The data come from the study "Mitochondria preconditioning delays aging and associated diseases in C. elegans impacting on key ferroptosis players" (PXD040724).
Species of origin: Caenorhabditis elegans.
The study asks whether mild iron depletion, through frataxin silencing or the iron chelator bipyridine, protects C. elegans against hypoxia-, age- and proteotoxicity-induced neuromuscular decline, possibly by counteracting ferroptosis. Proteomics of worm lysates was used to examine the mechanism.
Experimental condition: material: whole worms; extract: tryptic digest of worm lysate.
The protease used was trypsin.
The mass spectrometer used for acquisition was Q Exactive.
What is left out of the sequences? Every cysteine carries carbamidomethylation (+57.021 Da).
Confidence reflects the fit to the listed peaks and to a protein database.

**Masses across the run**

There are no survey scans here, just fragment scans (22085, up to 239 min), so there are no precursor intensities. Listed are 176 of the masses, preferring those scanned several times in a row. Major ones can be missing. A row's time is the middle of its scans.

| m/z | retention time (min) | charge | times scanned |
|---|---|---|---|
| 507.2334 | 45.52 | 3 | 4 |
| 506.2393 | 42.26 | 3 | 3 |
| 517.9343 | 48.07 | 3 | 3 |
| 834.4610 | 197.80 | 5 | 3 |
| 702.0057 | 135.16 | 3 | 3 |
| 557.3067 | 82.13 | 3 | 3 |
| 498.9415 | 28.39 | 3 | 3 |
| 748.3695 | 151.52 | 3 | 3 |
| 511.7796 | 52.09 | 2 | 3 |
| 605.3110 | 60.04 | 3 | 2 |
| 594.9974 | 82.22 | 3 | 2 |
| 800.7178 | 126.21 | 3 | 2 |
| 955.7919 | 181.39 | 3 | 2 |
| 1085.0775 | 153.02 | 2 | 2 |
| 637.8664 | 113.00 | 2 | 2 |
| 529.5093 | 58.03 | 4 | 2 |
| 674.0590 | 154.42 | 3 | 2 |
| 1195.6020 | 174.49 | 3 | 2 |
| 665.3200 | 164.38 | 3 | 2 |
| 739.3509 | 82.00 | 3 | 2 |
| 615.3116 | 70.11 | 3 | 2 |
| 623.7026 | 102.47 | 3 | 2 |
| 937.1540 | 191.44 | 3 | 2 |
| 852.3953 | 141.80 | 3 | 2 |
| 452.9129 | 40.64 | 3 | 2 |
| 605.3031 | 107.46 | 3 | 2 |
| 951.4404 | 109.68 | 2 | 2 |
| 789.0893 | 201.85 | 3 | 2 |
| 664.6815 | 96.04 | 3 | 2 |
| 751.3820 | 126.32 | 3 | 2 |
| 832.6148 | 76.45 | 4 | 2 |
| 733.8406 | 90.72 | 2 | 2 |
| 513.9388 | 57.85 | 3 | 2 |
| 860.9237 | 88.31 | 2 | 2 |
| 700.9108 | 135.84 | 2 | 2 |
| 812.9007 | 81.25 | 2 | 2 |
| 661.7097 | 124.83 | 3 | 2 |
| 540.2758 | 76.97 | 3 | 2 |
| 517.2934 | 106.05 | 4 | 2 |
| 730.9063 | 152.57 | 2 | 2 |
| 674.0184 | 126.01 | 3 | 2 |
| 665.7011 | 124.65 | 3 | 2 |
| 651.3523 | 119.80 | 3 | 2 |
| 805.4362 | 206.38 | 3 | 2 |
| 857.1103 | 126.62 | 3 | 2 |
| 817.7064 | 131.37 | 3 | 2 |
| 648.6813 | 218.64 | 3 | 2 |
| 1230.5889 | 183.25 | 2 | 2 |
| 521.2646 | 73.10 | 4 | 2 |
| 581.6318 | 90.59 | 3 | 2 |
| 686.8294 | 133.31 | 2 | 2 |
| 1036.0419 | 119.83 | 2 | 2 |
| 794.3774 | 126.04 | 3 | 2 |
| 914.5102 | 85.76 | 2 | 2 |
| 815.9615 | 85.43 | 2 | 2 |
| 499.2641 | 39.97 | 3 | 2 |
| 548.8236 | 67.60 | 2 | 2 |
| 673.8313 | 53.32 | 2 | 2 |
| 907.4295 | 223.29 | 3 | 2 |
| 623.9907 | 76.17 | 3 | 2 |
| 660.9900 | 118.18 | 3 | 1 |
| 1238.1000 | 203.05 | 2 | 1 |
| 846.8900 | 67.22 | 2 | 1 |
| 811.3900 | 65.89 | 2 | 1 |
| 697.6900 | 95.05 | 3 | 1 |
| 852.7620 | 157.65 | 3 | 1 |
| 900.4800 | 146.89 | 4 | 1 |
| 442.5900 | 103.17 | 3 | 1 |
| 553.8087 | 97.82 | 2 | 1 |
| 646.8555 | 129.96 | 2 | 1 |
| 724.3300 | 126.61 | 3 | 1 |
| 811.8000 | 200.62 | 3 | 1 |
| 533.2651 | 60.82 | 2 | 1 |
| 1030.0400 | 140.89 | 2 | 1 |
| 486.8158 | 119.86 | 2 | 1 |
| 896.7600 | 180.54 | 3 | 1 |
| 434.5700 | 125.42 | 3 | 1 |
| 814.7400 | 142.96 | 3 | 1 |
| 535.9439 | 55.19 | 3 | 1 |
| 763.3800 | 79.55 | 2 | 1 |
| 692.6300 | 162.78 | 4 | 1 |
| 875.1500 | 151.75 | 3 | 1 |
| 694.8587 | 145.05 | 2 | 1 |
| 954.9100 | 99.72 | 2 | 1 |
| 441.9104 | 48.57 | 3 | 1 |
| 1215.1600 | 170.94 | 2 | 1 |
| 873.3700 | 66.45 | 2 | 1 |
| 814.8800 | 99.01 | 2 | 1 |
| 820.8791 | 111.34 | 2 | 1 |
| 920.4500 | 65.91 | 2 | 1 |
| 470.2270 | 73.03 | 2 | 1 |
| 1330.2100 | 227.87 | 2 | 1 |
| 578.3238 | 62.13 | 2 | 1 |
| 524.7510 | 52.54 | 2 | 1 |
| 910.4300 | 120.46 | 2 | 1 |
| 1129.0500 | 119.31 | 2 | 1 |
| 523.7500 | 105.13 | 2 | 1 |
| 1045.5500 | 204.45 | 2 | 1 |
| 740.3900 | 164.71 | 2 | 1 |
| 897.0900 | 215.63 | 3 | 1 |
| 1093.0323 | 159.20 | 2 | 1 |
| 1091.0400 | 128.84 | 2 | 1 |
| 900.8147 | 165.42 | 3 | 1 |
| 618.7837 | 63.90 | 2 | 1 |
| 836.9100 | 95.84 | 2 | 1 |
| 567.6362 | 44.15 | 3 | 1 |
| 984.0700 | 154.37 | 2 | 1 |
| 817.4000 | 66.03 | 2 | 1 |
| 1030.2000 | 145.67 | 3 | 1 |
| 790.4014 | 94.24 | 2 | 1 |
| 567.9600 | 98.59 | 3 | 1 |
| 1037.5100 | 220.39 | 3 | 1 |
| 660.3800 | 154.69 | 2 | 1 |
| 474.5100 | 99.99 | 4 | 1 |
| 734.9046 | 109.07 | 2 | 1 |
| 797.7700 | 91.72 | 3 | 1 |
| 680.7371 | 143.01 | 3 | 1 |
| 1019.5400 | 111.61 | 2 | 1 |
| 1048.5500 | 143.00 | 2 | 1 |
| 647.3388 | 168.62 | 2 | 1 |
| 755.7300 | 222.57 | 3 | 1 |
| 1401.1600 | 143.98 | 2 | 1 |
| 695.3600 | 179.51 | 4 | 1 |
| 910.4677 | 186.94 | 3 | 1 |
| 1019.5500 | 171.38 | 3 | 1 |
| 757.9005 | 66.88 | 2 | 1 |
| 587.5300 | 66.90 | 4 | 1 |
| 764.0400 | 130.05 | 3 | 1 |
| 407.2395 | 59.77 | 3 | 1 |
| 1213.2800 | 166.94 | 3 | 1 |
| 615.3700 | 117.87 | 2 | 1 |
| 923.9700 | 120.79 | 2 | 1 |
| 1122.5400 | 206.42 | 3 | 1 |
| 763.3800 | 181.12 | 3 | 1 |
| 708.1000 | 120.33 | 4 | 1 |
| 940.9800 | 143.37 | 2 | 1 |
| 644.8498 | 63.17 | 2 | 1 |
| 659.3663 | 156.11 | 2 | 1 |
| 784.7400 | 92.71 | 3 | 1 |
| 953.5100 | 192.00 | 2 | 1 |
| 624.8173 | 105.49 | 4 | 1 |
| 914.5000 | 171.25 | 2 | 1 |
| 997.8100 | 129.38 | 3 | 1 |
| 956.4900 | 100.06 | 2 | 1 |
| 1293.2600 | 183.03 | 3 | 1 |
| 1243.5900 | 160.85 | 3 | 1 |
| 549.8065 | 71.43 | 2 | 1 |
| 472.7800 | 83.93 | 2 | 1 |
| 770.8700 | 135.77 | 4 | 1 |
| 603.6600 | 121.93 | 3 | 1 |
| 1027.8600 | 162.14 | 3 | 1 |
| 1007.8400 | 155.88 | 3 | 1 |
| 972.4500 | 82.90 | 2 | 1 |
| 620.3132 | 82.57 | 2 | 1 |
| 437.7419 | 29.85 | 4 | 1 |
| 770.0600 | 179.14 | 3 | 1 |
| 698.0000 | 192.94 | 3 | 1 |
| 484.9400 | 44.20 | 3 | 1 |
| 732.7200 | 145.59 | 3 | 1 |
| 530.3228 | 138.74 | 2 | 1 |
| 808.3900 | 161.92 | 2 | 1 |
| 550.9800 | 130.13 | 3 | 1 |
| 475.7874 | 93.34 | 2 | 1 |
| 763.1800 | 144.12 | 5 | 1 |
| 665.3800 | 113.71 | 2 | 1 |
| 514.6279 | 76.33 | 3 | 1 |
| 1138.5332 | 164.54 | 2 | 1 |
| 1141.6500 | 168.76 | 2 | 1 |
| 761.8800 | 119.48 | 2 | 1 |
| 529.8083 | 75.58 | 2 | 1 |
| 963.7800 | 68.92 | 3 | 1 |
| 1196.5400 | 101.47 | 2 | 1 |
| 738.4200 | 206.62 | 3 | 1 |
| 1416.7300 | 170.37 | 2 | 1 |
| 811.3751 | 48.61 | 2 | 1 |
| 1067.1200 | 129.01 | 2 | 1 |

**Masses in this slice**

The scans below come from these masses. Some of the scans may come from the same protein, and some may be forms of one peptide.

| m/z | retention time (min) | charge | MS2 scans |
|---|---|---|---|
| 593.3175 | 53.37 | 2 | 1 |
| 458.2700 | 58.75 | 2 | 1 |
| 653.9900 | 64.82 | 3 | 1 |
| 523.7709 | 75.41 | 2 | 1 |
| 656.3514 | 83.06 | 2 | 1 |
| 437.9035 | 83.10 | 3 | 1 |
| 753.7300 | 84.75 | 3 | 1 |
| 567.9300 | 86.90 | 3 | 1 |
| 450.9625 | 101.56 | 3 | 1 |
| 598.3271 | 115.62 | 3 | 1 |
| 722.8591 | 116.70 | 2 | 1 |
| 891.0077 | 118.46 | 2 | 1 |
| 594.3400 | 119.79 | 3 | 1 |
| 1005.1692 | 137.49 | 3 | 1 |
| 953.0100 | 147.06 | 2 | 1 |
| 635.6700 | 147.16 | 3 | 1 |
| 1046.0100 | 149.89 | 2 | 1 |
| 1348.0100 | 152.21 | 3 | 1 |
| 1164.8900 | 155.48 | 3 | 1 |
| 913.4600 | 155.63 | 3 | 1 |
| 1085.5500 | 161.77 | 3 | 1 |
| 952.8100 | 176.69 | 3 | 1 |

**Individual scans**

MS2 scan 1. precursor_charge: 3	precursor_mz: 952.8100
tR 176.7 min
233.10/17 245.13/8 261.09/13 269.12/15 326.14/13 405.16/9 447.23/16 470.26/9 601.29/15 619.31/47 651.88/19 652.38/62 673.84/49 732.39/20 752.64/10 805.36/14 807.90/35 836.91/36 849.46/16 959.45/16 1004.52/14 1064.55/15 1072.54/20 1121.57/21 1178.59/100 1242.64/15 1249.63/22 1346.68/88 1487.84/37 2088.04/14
Ranking:
1. CPFTIWPGILGPGNPAGGGFQLTAGQSR: 90%
From: Pathogenesis-related protein 5-like (thn-2, Q19876)
Peaks accounted for: y4 447.23, y7 732.39, y10 1064.55, y11 1121.57, y12 1178.59, y13 1249.63, y14 1346.68, y14++ 673.84, y17++ 807.90, b3 405.16, b6 805.36, b8 959.45, b9 1072.54, b11 1242.64, y2-NH3 245.13, b5-H2O 601.29, int(PGN) 269.12

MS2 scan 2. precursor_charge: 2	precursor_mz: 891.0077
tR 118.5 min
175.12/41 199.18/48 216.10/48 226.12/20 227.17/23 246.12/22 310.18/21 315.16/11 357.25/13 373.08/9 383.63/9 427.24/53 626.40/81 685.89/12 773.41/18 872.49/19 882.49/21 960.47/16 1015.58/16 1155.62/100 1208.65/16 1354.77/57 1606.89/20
Ranking:
1. VNGRPLEFLEPQILR: 90%
From: Small ribosomal subunit protein uS9 (rps-16, Q22054)
Peaks accounted for: y1 175.12, y5 626.40, y8 1015.58, y11 1354.77, b4 427.24, b10 1155.62, b14 1606.89, prec-NH3++ 882.49, int(IL-CO) 199.18, int(PQ) 226.12, int(IL) 227.17

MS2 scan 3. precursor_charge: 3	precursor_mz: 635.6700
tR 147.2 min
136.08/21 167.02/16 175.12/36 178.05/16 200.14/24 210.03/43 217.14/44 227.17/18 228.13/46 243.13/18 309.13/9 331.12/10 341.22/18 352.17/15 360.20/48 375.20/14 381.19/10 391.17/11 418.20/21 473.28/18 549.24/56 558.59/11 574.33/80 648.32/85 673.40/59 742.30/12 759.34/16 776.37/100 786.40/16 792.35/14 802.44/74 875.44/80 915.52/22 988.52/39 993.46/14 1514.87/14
Ranking:
1. ISSVTSSAAILVQVMNER: 90%
From: MPN domain-containing protein (CELE_F25H2.4, Q93568)
Peaks accounted for: y1 175.12, y3 418.20, y4 549.24, y5 648.32, y6 776.37, y7 875.44, y8 988.52, y6-NH3 759.34, b9-H2O 786.40, int(LVQ) 341.22

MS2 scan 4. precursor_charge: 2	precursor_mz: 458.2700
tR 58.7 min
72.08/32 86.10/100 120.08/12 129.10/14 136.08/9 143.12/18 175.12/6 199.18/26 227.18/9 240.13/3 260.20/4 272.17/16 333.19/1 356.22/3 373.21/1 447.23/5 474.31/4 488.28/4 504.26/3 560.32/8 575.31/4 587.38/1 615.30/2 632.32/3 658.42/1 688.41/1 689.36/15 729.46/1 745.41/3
Ranking:
1. LLELNTGR: 90%
From: Proteasome subunit beta (pbs-2, O62102)
Peaks accounted for: y1 175.12, y3 333.19, y4 447.23, y5 560.32, y6 689.36, b2 227.18, b3 356.22, a2 199.18, L/I immonium 86.10

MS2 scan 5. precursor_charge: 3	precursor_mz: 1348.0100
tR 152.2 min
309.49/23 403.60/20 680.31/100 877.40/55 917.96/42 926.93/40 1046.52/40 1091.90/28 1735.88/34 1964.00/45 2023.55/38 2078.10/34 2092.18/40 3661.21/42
Ranking:
1. ALEAGMHGDNASGN[Deamidated]SLNLVIIEPSETVFKGPIVPEFCK: 25%
2. ALEAGMHGDN[Deamidated]ASGNSLNLVIIEPSETVFKGPIVPEFCK: 25%
3. ALEAGMHGDNASGNSLN[Deamidated]LVIIEPSETVFKGPIVPEFCK: 5%
From: Proteasome subunit beta (pbs-2, O62102), if the peptide is right
Peaks accounted for, assuming the first: y5 680.31, y9 1046.52, y16++ 917.96, y17 1964.00, b18++ 877.40, b19++ 926.93

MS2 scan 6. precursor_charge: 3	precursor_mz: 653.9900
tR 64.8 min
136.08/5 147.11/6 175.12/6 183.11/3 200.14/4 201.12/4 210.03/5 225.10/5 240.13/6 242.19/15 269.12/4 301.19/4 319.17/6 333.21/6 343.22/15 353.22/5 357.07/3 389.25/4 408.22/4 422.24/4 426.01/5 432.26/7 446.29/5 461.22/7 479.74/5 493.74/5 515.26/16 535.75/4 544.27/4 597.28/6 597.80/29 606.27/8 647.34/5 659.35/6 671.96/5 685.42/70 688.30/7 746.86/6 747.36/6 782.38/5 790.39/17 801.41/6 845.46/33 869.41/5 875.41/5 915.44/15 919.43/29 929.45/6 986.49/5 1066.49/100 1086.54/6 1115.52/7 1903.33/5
Ranking:
1. AGGCVKDINAECPAALSVK: 90%
From: Pathogenesis-related protein 5-like (thn-2, Q19876)
Peaks accounted for: y1 147.11, y3 333.21, y4 446.29, y7 685.42, y7++ 343.22, y8 845.46, b7 688.30, b9 915.44, b10 986.49, b10++ 493.74, b11 1115.52, int(PAA) 240.13, int(PAAL) 353.22

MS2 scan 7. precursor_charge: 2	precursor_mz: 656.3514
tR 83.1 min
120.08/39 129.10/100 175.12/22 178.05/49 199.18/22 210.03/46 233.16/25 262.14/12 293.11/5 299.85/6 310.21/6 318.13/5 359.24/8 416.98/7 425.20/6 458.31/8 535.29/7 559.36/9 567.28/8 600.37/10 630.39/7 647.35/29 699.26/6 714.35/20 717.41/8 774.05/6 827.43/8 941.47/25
Ranking:
1. ELKNIFAAYDK: 99%
From: Small ribosomal subunit protein uS9 (rps-16, Q22054)
Peaks accounted for: y2 262.14, y3 425.20, y5 567.28, y6 714.35, y7 827.43, y8 941.47, y9++ 535.29, y1-H2O 129.10, prec-H2O++ 647.35, F immonium 120.08

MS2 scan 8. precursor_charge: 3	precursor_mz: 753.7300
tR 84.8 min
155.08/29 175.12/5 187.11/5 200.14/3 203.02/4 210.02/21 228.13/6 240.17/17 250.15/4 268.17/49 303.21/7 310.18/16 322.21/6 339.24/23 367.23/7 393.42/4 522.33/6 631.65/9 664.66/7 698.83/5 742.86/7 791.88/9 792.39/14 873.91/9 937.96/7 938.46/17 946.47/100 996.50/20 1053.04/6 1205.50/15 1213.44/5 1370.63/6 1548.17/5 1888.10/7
Ranking:
1. GPIVPEFCKRPEPNDLVYK selected as M+1: 85%
From: Proteasome subunit beta (pbs-2, O62102)
Peaks accounted for: y2 310.18, y4 522.33, y15++ 946.47, b2 155.08, b3 268.17, b4 367.23, y15-NH3++ 937.96, b3-H2O 250.15, a3 240.17, a4 339.24, y15-NH3++ 13C 938.46

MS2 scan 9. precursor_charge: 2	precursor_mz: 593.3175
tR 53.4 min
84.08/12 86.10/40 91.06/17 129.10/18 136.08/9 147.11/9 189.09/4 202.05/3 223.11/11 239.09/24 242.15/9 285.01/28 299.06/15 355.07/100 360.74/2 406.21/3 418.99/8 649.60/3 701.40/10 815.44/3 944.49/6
Ranking:
1. LQENPVVCVK: 99%
From: Leucine-rich repeat-containing protein let-4 (sym-1, G5EFP4)
Peaks accounted for: y1 147.11, y3 406.21, y6 701.40, y7 815.44, y8 944.49, b2 242.15, y1-H2O 129.10, K-NH3 immonium 84.08, L/I immonium 86.10

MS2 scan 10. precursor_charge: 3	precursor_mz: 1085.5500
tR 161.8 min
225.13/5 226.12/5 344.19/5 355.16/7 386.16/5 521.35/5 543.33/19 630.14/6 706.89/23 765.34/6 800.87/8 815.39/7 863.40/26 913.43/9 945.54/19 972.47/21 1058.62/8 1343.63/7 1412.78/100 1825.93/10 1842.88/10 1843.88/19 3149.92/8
Ranking:
1. [Acetyl]-SITKDTHFPSDEELTVPQEITLSTPWLK: 90%
From: NADH dehydrogenase [ubiquinone] 1 alpha subcomplex subunit 8 (ndua-8, Q9BL03)
Peaks accounted for: y4 543.33, y8 945.54, y9 1058.62, y12 1412.78, y12++ 706.89, b8 972.47, b13++ 765.34, b16 1842.88, b2-H2O 225.13, b15-H2O++ 863.40, b16-NH3++ 913.43, int(PQ) 226.12, int(PQE) 355.16, b16 13C 1843.88

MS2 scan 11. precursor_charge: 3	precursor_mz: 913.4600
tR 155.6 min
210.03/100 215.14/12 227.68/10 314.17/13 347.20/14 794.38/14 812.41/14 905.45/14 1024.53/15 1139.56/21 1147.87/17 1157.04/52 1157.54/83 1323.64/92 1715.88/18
Ranking:
1. FGASLVGVYFSNATPSDTSLNVYATR selected as M+1: 55%
From: MPN domain-containing protein (CELE_F25H2.4, Q93568), if the peptide is right
Peaks accounted for: y3 347.20, y9 1024.53, y10 1139.56, y12 1323.64

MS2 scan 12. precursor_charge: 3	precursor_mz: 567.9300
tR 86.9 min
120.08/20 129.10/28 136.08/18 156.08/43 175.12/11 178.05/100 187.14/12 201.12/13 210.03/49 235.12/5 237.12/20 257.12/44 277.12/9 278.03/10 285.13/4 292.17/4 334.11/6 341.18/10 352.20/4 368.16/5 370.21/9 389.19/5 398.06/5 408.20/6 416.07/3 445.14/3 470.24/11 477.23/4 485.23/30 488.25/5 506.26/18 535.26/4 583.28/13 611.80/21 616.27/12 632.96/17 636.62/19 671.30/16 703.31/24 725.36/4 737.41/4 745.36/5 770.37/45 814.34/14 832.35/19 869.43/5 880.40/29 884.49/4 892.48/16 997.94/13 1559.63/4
Ranking:
1. TYKYDVVESMDITH selected as M+1: 99%
From: Proteasome subunit beta (pbs-2, O62102)
Peaks accounted for: y1 156.08, y2 257.12, y3 370.21, y4 485.23, y5 616.27, y6 703.31, y7 832.35, b5 671.30, b6 770.37, b7 869.43, y3-H2O 352.20, y7-H2O 814.34, a2 237.12, int(SMD) 334.11, int(YDVV) 477.23, int(KYDV) 506.26, Y immonium 136.08

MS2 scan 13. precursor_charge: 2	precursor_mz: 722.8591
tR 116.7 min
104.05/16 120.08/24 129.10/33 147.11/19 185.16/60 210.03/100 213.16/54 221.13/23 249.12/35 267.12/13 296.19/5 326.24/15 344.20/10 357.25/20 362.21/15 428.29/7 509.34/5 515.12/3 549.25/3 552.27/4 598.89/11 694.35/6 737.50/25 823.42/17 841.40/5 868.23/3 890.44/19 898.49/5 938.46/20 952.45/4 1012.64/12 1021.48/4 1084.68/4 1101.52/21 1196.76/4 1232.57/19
Ranking:
1. VIMYDTGLFTER: 90%
From: MOSC domain-containing protein (CELE_F56A11.5, U4PC34)
Peaks accounted for: y4 552.27, y7 823.42, y8 938.46, y9 1101.52, y10 1232.57, b2 213.16, b3 344.20, a2 185.16, int(LFT) 362.21, M immonium 104.05, F immonium 120.08

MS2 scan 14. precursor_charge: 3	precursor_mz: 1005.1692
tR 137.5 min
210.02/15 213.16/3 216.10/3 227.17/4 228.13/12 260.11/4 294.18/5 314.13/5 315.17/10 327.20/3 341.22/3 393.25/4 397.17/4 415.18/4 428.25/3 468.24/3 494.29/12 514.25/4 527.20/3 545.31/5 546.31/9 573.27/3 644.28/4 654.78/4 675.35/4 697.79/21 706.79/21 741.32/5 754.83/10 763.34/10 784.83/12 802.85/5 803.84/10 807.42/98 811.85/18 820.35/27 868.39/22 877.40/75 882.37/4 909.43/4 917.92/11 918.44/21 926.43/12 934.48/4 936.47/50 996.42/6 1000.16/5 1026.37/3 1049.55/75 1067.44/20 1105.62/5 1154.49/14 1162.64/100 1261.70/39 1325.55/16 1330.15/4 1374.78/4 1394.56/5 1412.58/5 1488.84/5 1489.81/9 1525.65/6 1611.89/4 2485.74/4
Ranking:
1. ALEAGMHGDNASGNSLNLVIIEPSETVFK: 99%
From: Proteasome subunit beta (pbs-2, O62102)
Peaks accounted for: y2 294.18, y3 393.25, y4 494.29, y7 807.42, y8 936.47, y9 1049.55, y10 1162.64, y11 1261.70, y12 1374.78, y13 1488.84, b6 573.27, b9 882.37, b10 996.42, b11 1067.44, b12 1154.49, b14 1325.55, b15 1412.58, b15++ 706.79, b16 1525.65, b16++ 763.34, b17++ 820.35, b19++ 926.43, y8-H2O 918.44, b14-NH3++ 654.78, b15-H2O 1394.56, b15-H2O++ 697.79, b16-NH3++ 754.83, b17-NH3++ 811.85, b18-NH3++ 868.39, b19-NH3++ 917.92, int(LV) 213.16, int(ASG) 216.10, int(II) 227.17, int(LN) 228.13, int(AGM) 260.11, int(EPS) 314.13, int(NSL) 315.17, int(NLV) 327.20, int(LNL) 341.22, int(PSET) 415.18, int(SLNL) 428.25, int(PSETV) 514.25

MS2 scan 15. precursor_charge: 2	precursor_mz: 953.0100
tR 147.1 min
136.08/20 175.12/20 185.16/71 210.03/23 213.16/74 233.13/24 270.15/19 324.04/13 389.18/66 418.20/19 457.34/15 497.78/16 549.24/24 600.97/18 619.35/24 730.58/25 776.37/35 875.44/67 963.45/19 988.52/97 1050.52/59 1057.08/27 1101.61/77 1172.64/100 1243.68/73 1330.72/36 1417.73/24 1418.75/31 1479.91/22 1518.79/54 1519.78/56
The same neutral mass as scan 3, in a different charge state and at about the same time. The peaks in common include scan 3's y1, y3, y4, y6, y7 and y8.
Ranking:
1. ISSVTSSAAILVQVMNER: 99%
From: MPN domain-containing protein (CELE_F25H2.4, Q93568)
Peaks accounted for: y1 175.12, y3 418.20, y4 549.24, y6 776.37, y7 875.44, y8 988.52, y9 1101.61, y10 1172.64, y11 1243.68, y12 1330.72, y13 1417.73, y14 1518.79, b3-H2O 270.15, int(LV-CO) 185.16, int(LV) 213.16, y13 13C 1418.75

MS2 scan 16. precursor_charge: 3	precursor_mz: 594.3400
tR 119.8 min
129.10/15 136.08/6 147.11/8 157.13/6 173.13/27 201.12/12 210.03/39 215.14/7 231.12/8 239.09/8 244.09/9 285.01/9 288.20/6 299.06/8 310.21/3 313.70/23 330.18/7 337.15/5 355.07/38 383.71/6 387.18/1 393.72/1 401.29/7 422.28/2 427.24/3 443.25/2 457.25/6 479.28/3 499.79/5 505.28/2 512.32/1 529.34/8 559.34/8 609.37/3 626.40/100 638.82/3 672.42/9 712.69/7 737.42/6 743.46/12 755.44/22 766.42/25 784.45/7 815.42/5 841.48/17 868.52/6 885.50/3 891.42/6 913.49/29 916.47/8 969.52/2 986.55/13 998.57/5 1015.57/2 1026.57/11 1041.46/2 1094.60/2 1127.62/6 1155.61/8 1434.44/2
Same neutral mass as scan 2, in a different charge state. Shared peaks include scan 2's b4, b10 and y5.
Ranking:
1. VNGRPLEFLEPQILR: 99%
From: Small ribosomal subunit protein uS9 (rps-16, Q22054)
Peaks accounted for: y2 288.20, y3 401.29, y4 529.34, y5 626.40, y5++ 313.70, y6 755.44, y7 868.52, y13++ 784.45, y14++ 841.48, b4 427.24, b7 766.42, b7++ 383.71, b8 913.49, b8++ 457.25, b9 1026.57, b10 1155.61, y4-NH3 512.32, y5-NH3 609.37, y6-H2O 737.42, y8-NH3 998.57, y8-NH3++ 499.79, a10 1127.62

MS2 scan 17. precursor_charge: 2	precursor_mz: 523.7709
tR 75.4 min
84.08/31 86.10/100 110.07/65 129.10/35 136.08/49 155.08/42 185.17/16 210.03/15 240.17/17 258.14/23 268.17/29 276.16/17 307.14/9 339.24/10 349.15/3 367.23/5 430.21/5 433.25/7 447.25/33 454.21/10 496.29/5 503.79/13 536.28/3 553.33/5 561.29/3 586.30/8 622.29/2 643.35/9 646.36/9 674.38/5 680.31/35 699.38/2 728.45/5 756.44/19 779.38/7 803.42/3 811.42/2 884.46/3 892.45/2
Ranking:
1. GPIVPEFCK: 99%
From: Proteasome subunit beta (pbs-2, O62102)
Peaks accounted for: y2 307.14, y3 454.21, y5 680.31, y6 779.38, y7 892.45, b2 155.08, b3 268.17, b4 367.23, y1-H2O 129.10, a3 240.17, a4 339.24, K-NH3 immonium 84.08, L/I immonium 86.10

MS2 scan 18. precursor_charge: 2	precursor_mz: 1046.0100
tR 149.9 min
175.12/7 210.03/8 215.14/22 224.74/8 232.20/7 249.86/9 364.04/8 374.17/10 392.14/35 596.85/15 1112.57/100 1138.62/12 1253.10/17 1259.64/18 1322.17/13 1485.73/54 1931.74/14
Ranking:
1. TLFEDPEFPATAASLYYR: 90%
From: Calpain clp-4 (clp-4, Q8IAA9)
Peaks accounted for: y1 175.12, y10 1112.57, y11 1259.64, y13 1485.73, b2 215.14, int(FED) 392.14

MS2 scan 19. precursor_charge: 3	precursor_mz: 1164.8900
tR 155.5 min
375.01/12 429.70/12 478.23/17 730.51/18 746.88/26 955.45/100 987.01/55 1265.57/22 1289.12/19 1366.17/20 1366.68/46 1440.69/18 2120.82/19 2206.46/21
Ranking:
1. AWGGQDFYDVSLVDGYNLPVLIDPHGGSGCKR: 60%
From: Pathogenesis-related protein 5-like (thn-2, Q19876), if the peptide is right
Peaks accounted for: y8++ 429.70, y9 955.45, y9++ 478.23, y14++ 746.88, y25++ 1366.17, y25++ 13C 1366.68

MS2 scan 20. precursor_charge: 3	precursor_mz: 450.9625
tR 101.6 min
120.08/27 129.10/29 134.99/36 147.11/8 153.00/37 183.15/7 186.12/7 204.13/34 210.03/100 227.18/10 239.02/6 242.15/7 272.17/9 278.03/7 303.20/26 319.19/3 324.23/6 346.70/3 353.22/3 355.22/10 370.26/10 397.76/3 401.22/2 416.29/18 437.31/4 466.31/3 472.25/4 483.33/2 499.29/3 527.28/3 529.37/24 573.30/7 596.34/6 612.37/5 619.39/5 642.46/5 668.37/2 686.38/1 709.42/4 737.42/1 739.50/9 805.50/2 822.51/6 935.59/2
Ranking:
1. IKLQEPLLLVGK: 98%
From: Small ribosomal subunit protein uS9 (rps-16, Q22054)
Peaks accounted for: y1 147.11, y2 204.13, y3 303.20, y4 416.29, y5 529.37, y6 642.46, y7 739.50, y7++ 370.26, y11++ 619.39, b4 483.33, b5 612.37, b6 709.42, b6++ 355.22, b7 822.51, b8 935.59, y1-H2O 129.10, y2-H2O 186.12, b4-NH3 466.31, b6-NH3++ 346.70, int(PLL) 324.23, int(PLLL) 437.31, int(KLQE) 499.29

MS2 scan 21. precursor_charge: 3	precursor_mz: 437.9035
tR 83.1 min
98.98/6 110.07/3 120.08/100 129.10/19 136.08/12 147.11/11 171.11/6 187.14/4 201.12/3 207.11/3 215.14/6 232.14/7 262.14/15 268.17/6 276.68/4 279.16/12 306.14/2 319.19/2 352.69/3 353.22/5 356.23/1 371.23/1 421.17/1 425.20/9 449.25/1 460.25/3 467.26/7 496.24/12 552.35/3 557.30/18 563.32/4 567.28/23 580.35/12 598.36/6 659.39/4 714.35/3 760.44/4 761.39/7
Same neutral mass as scan 7, at another charge and at about the same time. The peaks in common include that scan's y2, y3, y5 and y6.
Ranking:
1. ELKNIFAAYDK: 99%
From: Small ribosomal subunit protein uS9 (rps-16, Q22054)
Peaks accounted for: y1 147.11, y2 262.14, y3 425.20, y4 496.24, y5 567.28, y6 714.35, b3 371.23, b5 598.36, y1-H2O 129.10, b3-H2O 353.22, b4-H2O 467.26, b5-H2O 580.35, a2 215.14, int(AAY) 306.14, int(LKN) 356.23, F immonium 120.08, Y immonium 136.08

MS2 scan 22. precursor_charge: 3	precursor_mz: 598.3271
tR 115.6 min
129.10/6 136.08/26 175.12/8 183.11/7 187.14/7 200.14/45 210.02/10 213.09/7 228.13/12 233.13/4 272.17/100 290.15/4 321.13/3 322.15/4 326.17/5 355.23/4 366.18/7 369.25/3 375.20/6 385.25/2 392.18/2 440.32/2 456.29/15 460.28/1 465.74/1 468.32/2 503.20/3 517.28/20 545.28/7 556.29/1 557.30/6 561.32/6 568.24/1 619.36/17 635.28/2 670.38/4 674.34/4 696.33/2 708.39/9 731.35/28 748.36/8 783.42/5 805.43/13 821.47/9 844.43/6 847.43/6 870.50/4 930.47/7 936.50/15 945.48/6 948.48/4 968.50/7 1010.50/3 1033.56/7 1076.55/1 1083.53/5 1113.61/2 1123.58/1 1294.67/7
Ranking:
1. NIFAAYDKSLLVADPR: 99%
From: Small ribosomal subunit protein uS9 (rps-16, Q22054)
Peaks accounted for: y1 175.12, y2 272.17, y5 557.30, y6 670.38, y8 870.50, y10 1113.61, y14++ 783.42, b2 228.13, b3 375.20, b5 517.28, b9 1010.50, b10 1123.58, a2 200.14, int(DP) 213.09, int(FAA) 290.15, Y immonium 136.08
Looks chimeric with: YPDLFTIEAK [z=2] - y4 460.28, y5 561.32, y6 708.39, y7 821.47, y8 936.50, y9 1033.56

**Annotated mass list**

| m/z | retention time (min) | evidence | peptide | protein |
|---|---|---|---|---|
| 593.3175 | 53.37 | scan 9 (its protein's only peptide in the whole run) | LQENPVVCVK | sym-1 (rests on one peptide) |
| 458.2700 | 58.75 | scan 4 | LLELNTGR | pbs-2 |
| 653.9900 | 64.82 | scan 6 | AGGCVKDINAECPAALSVK | thn-2 |
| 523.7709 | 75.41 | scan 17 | GPIVPEFCK | pbs-2 |
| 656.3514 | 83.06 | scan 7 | ELKNIFAAYDK | rps-16 |
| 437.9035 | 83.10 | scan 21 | ELKNIFAAYDK | rps-16 |
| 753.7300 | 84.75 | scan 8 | GPIVPEFCKRPEPNDLVYK selected as M+1 | pbs-2 |
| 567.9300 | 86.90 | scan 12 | TYKYDVVESMDITH selected as M+1 | pbs-2 |
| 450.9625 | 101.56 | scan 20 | IKLQEPLLLVGK | rps-16 |
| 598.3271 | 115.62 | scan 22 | NIFAAYDKSLLVADPR | rps-16 |
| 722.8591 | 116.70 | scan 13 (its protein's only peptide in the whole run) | VIMYDTGLFTER | MOSC domain-containing protein (U4PC34) (rests on one peptide) |
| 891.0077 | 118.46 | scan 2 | VNGRPLEFLEPQILR | rps-16 |
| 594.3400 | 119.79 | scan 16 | VNGRPLEFLEPQILR | rps-16 |
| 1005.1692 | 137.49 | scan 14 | ALEAGMHGDNASGNSLNLVIIEPSETVFK | pbs-2 |
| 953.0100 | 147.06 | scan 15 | ISSVTSSAAILVQVMNER | MPN domain-containing protein (Q93568) |
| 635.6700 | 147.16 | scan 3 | ISSVTSSAAILVQVMNER | MPN domain-containing protein (Q93568) |
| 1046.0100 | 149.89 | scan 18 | TLFEDPEFPATAASLYYR | clp-4 |
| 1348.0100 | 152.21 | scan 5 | ALEAGMHGDNASGN[Deamidated]SLNLVIIEPSETVFKGPIVPEFCK (only a guess) | pbs-2, if the peptide is right |
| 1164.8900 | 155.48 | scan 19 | AWGGQDFYDVSLVDGYNLPVLIDPHGGSGCKR (uncertain) | thn-2, if the peptide is right |
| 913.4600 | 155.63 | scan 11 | FGASLVGVYFSNATPSDTSLNVYATR selected as M+1 (uncertain) | MPN domain-containing protein (Q93568), if the peptide is right |
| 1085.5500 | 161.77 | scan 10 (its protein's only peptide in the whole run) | [Acetyl]-SITKDTHFPSDEELTVPQEITLSTPWLK | ndua-8 (rests on one peptide) |
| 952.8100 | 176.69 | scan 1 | CPFTIWPGILGPGNPAGGGFQLTAGQSR | thn-2 |

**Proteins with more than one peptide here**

- Scans 1 and 6: 2 peptides of Pathogenesis-related protein 5-like (thn-2, Q19876). These scans cover residues 28-55 and 141-159 of its 233 residues. Scan 19 may belong here too.
- Scans 2, 7, 16, 20, 21 and 22: 4 peptides of Small ribosomal subunit protein uS9 (rps-16, Q22054). These scans cover residues 32-58 and 105-123 of its 144 residues.
- Scans 4, 8, 12, 14 and 17: 5 peptides of Proteasome subunit beta (pbs-2, O62102). These scans cover residues 111-118, 204-251 and 264-277 of its 277 residues. Scan 5 may belong here too.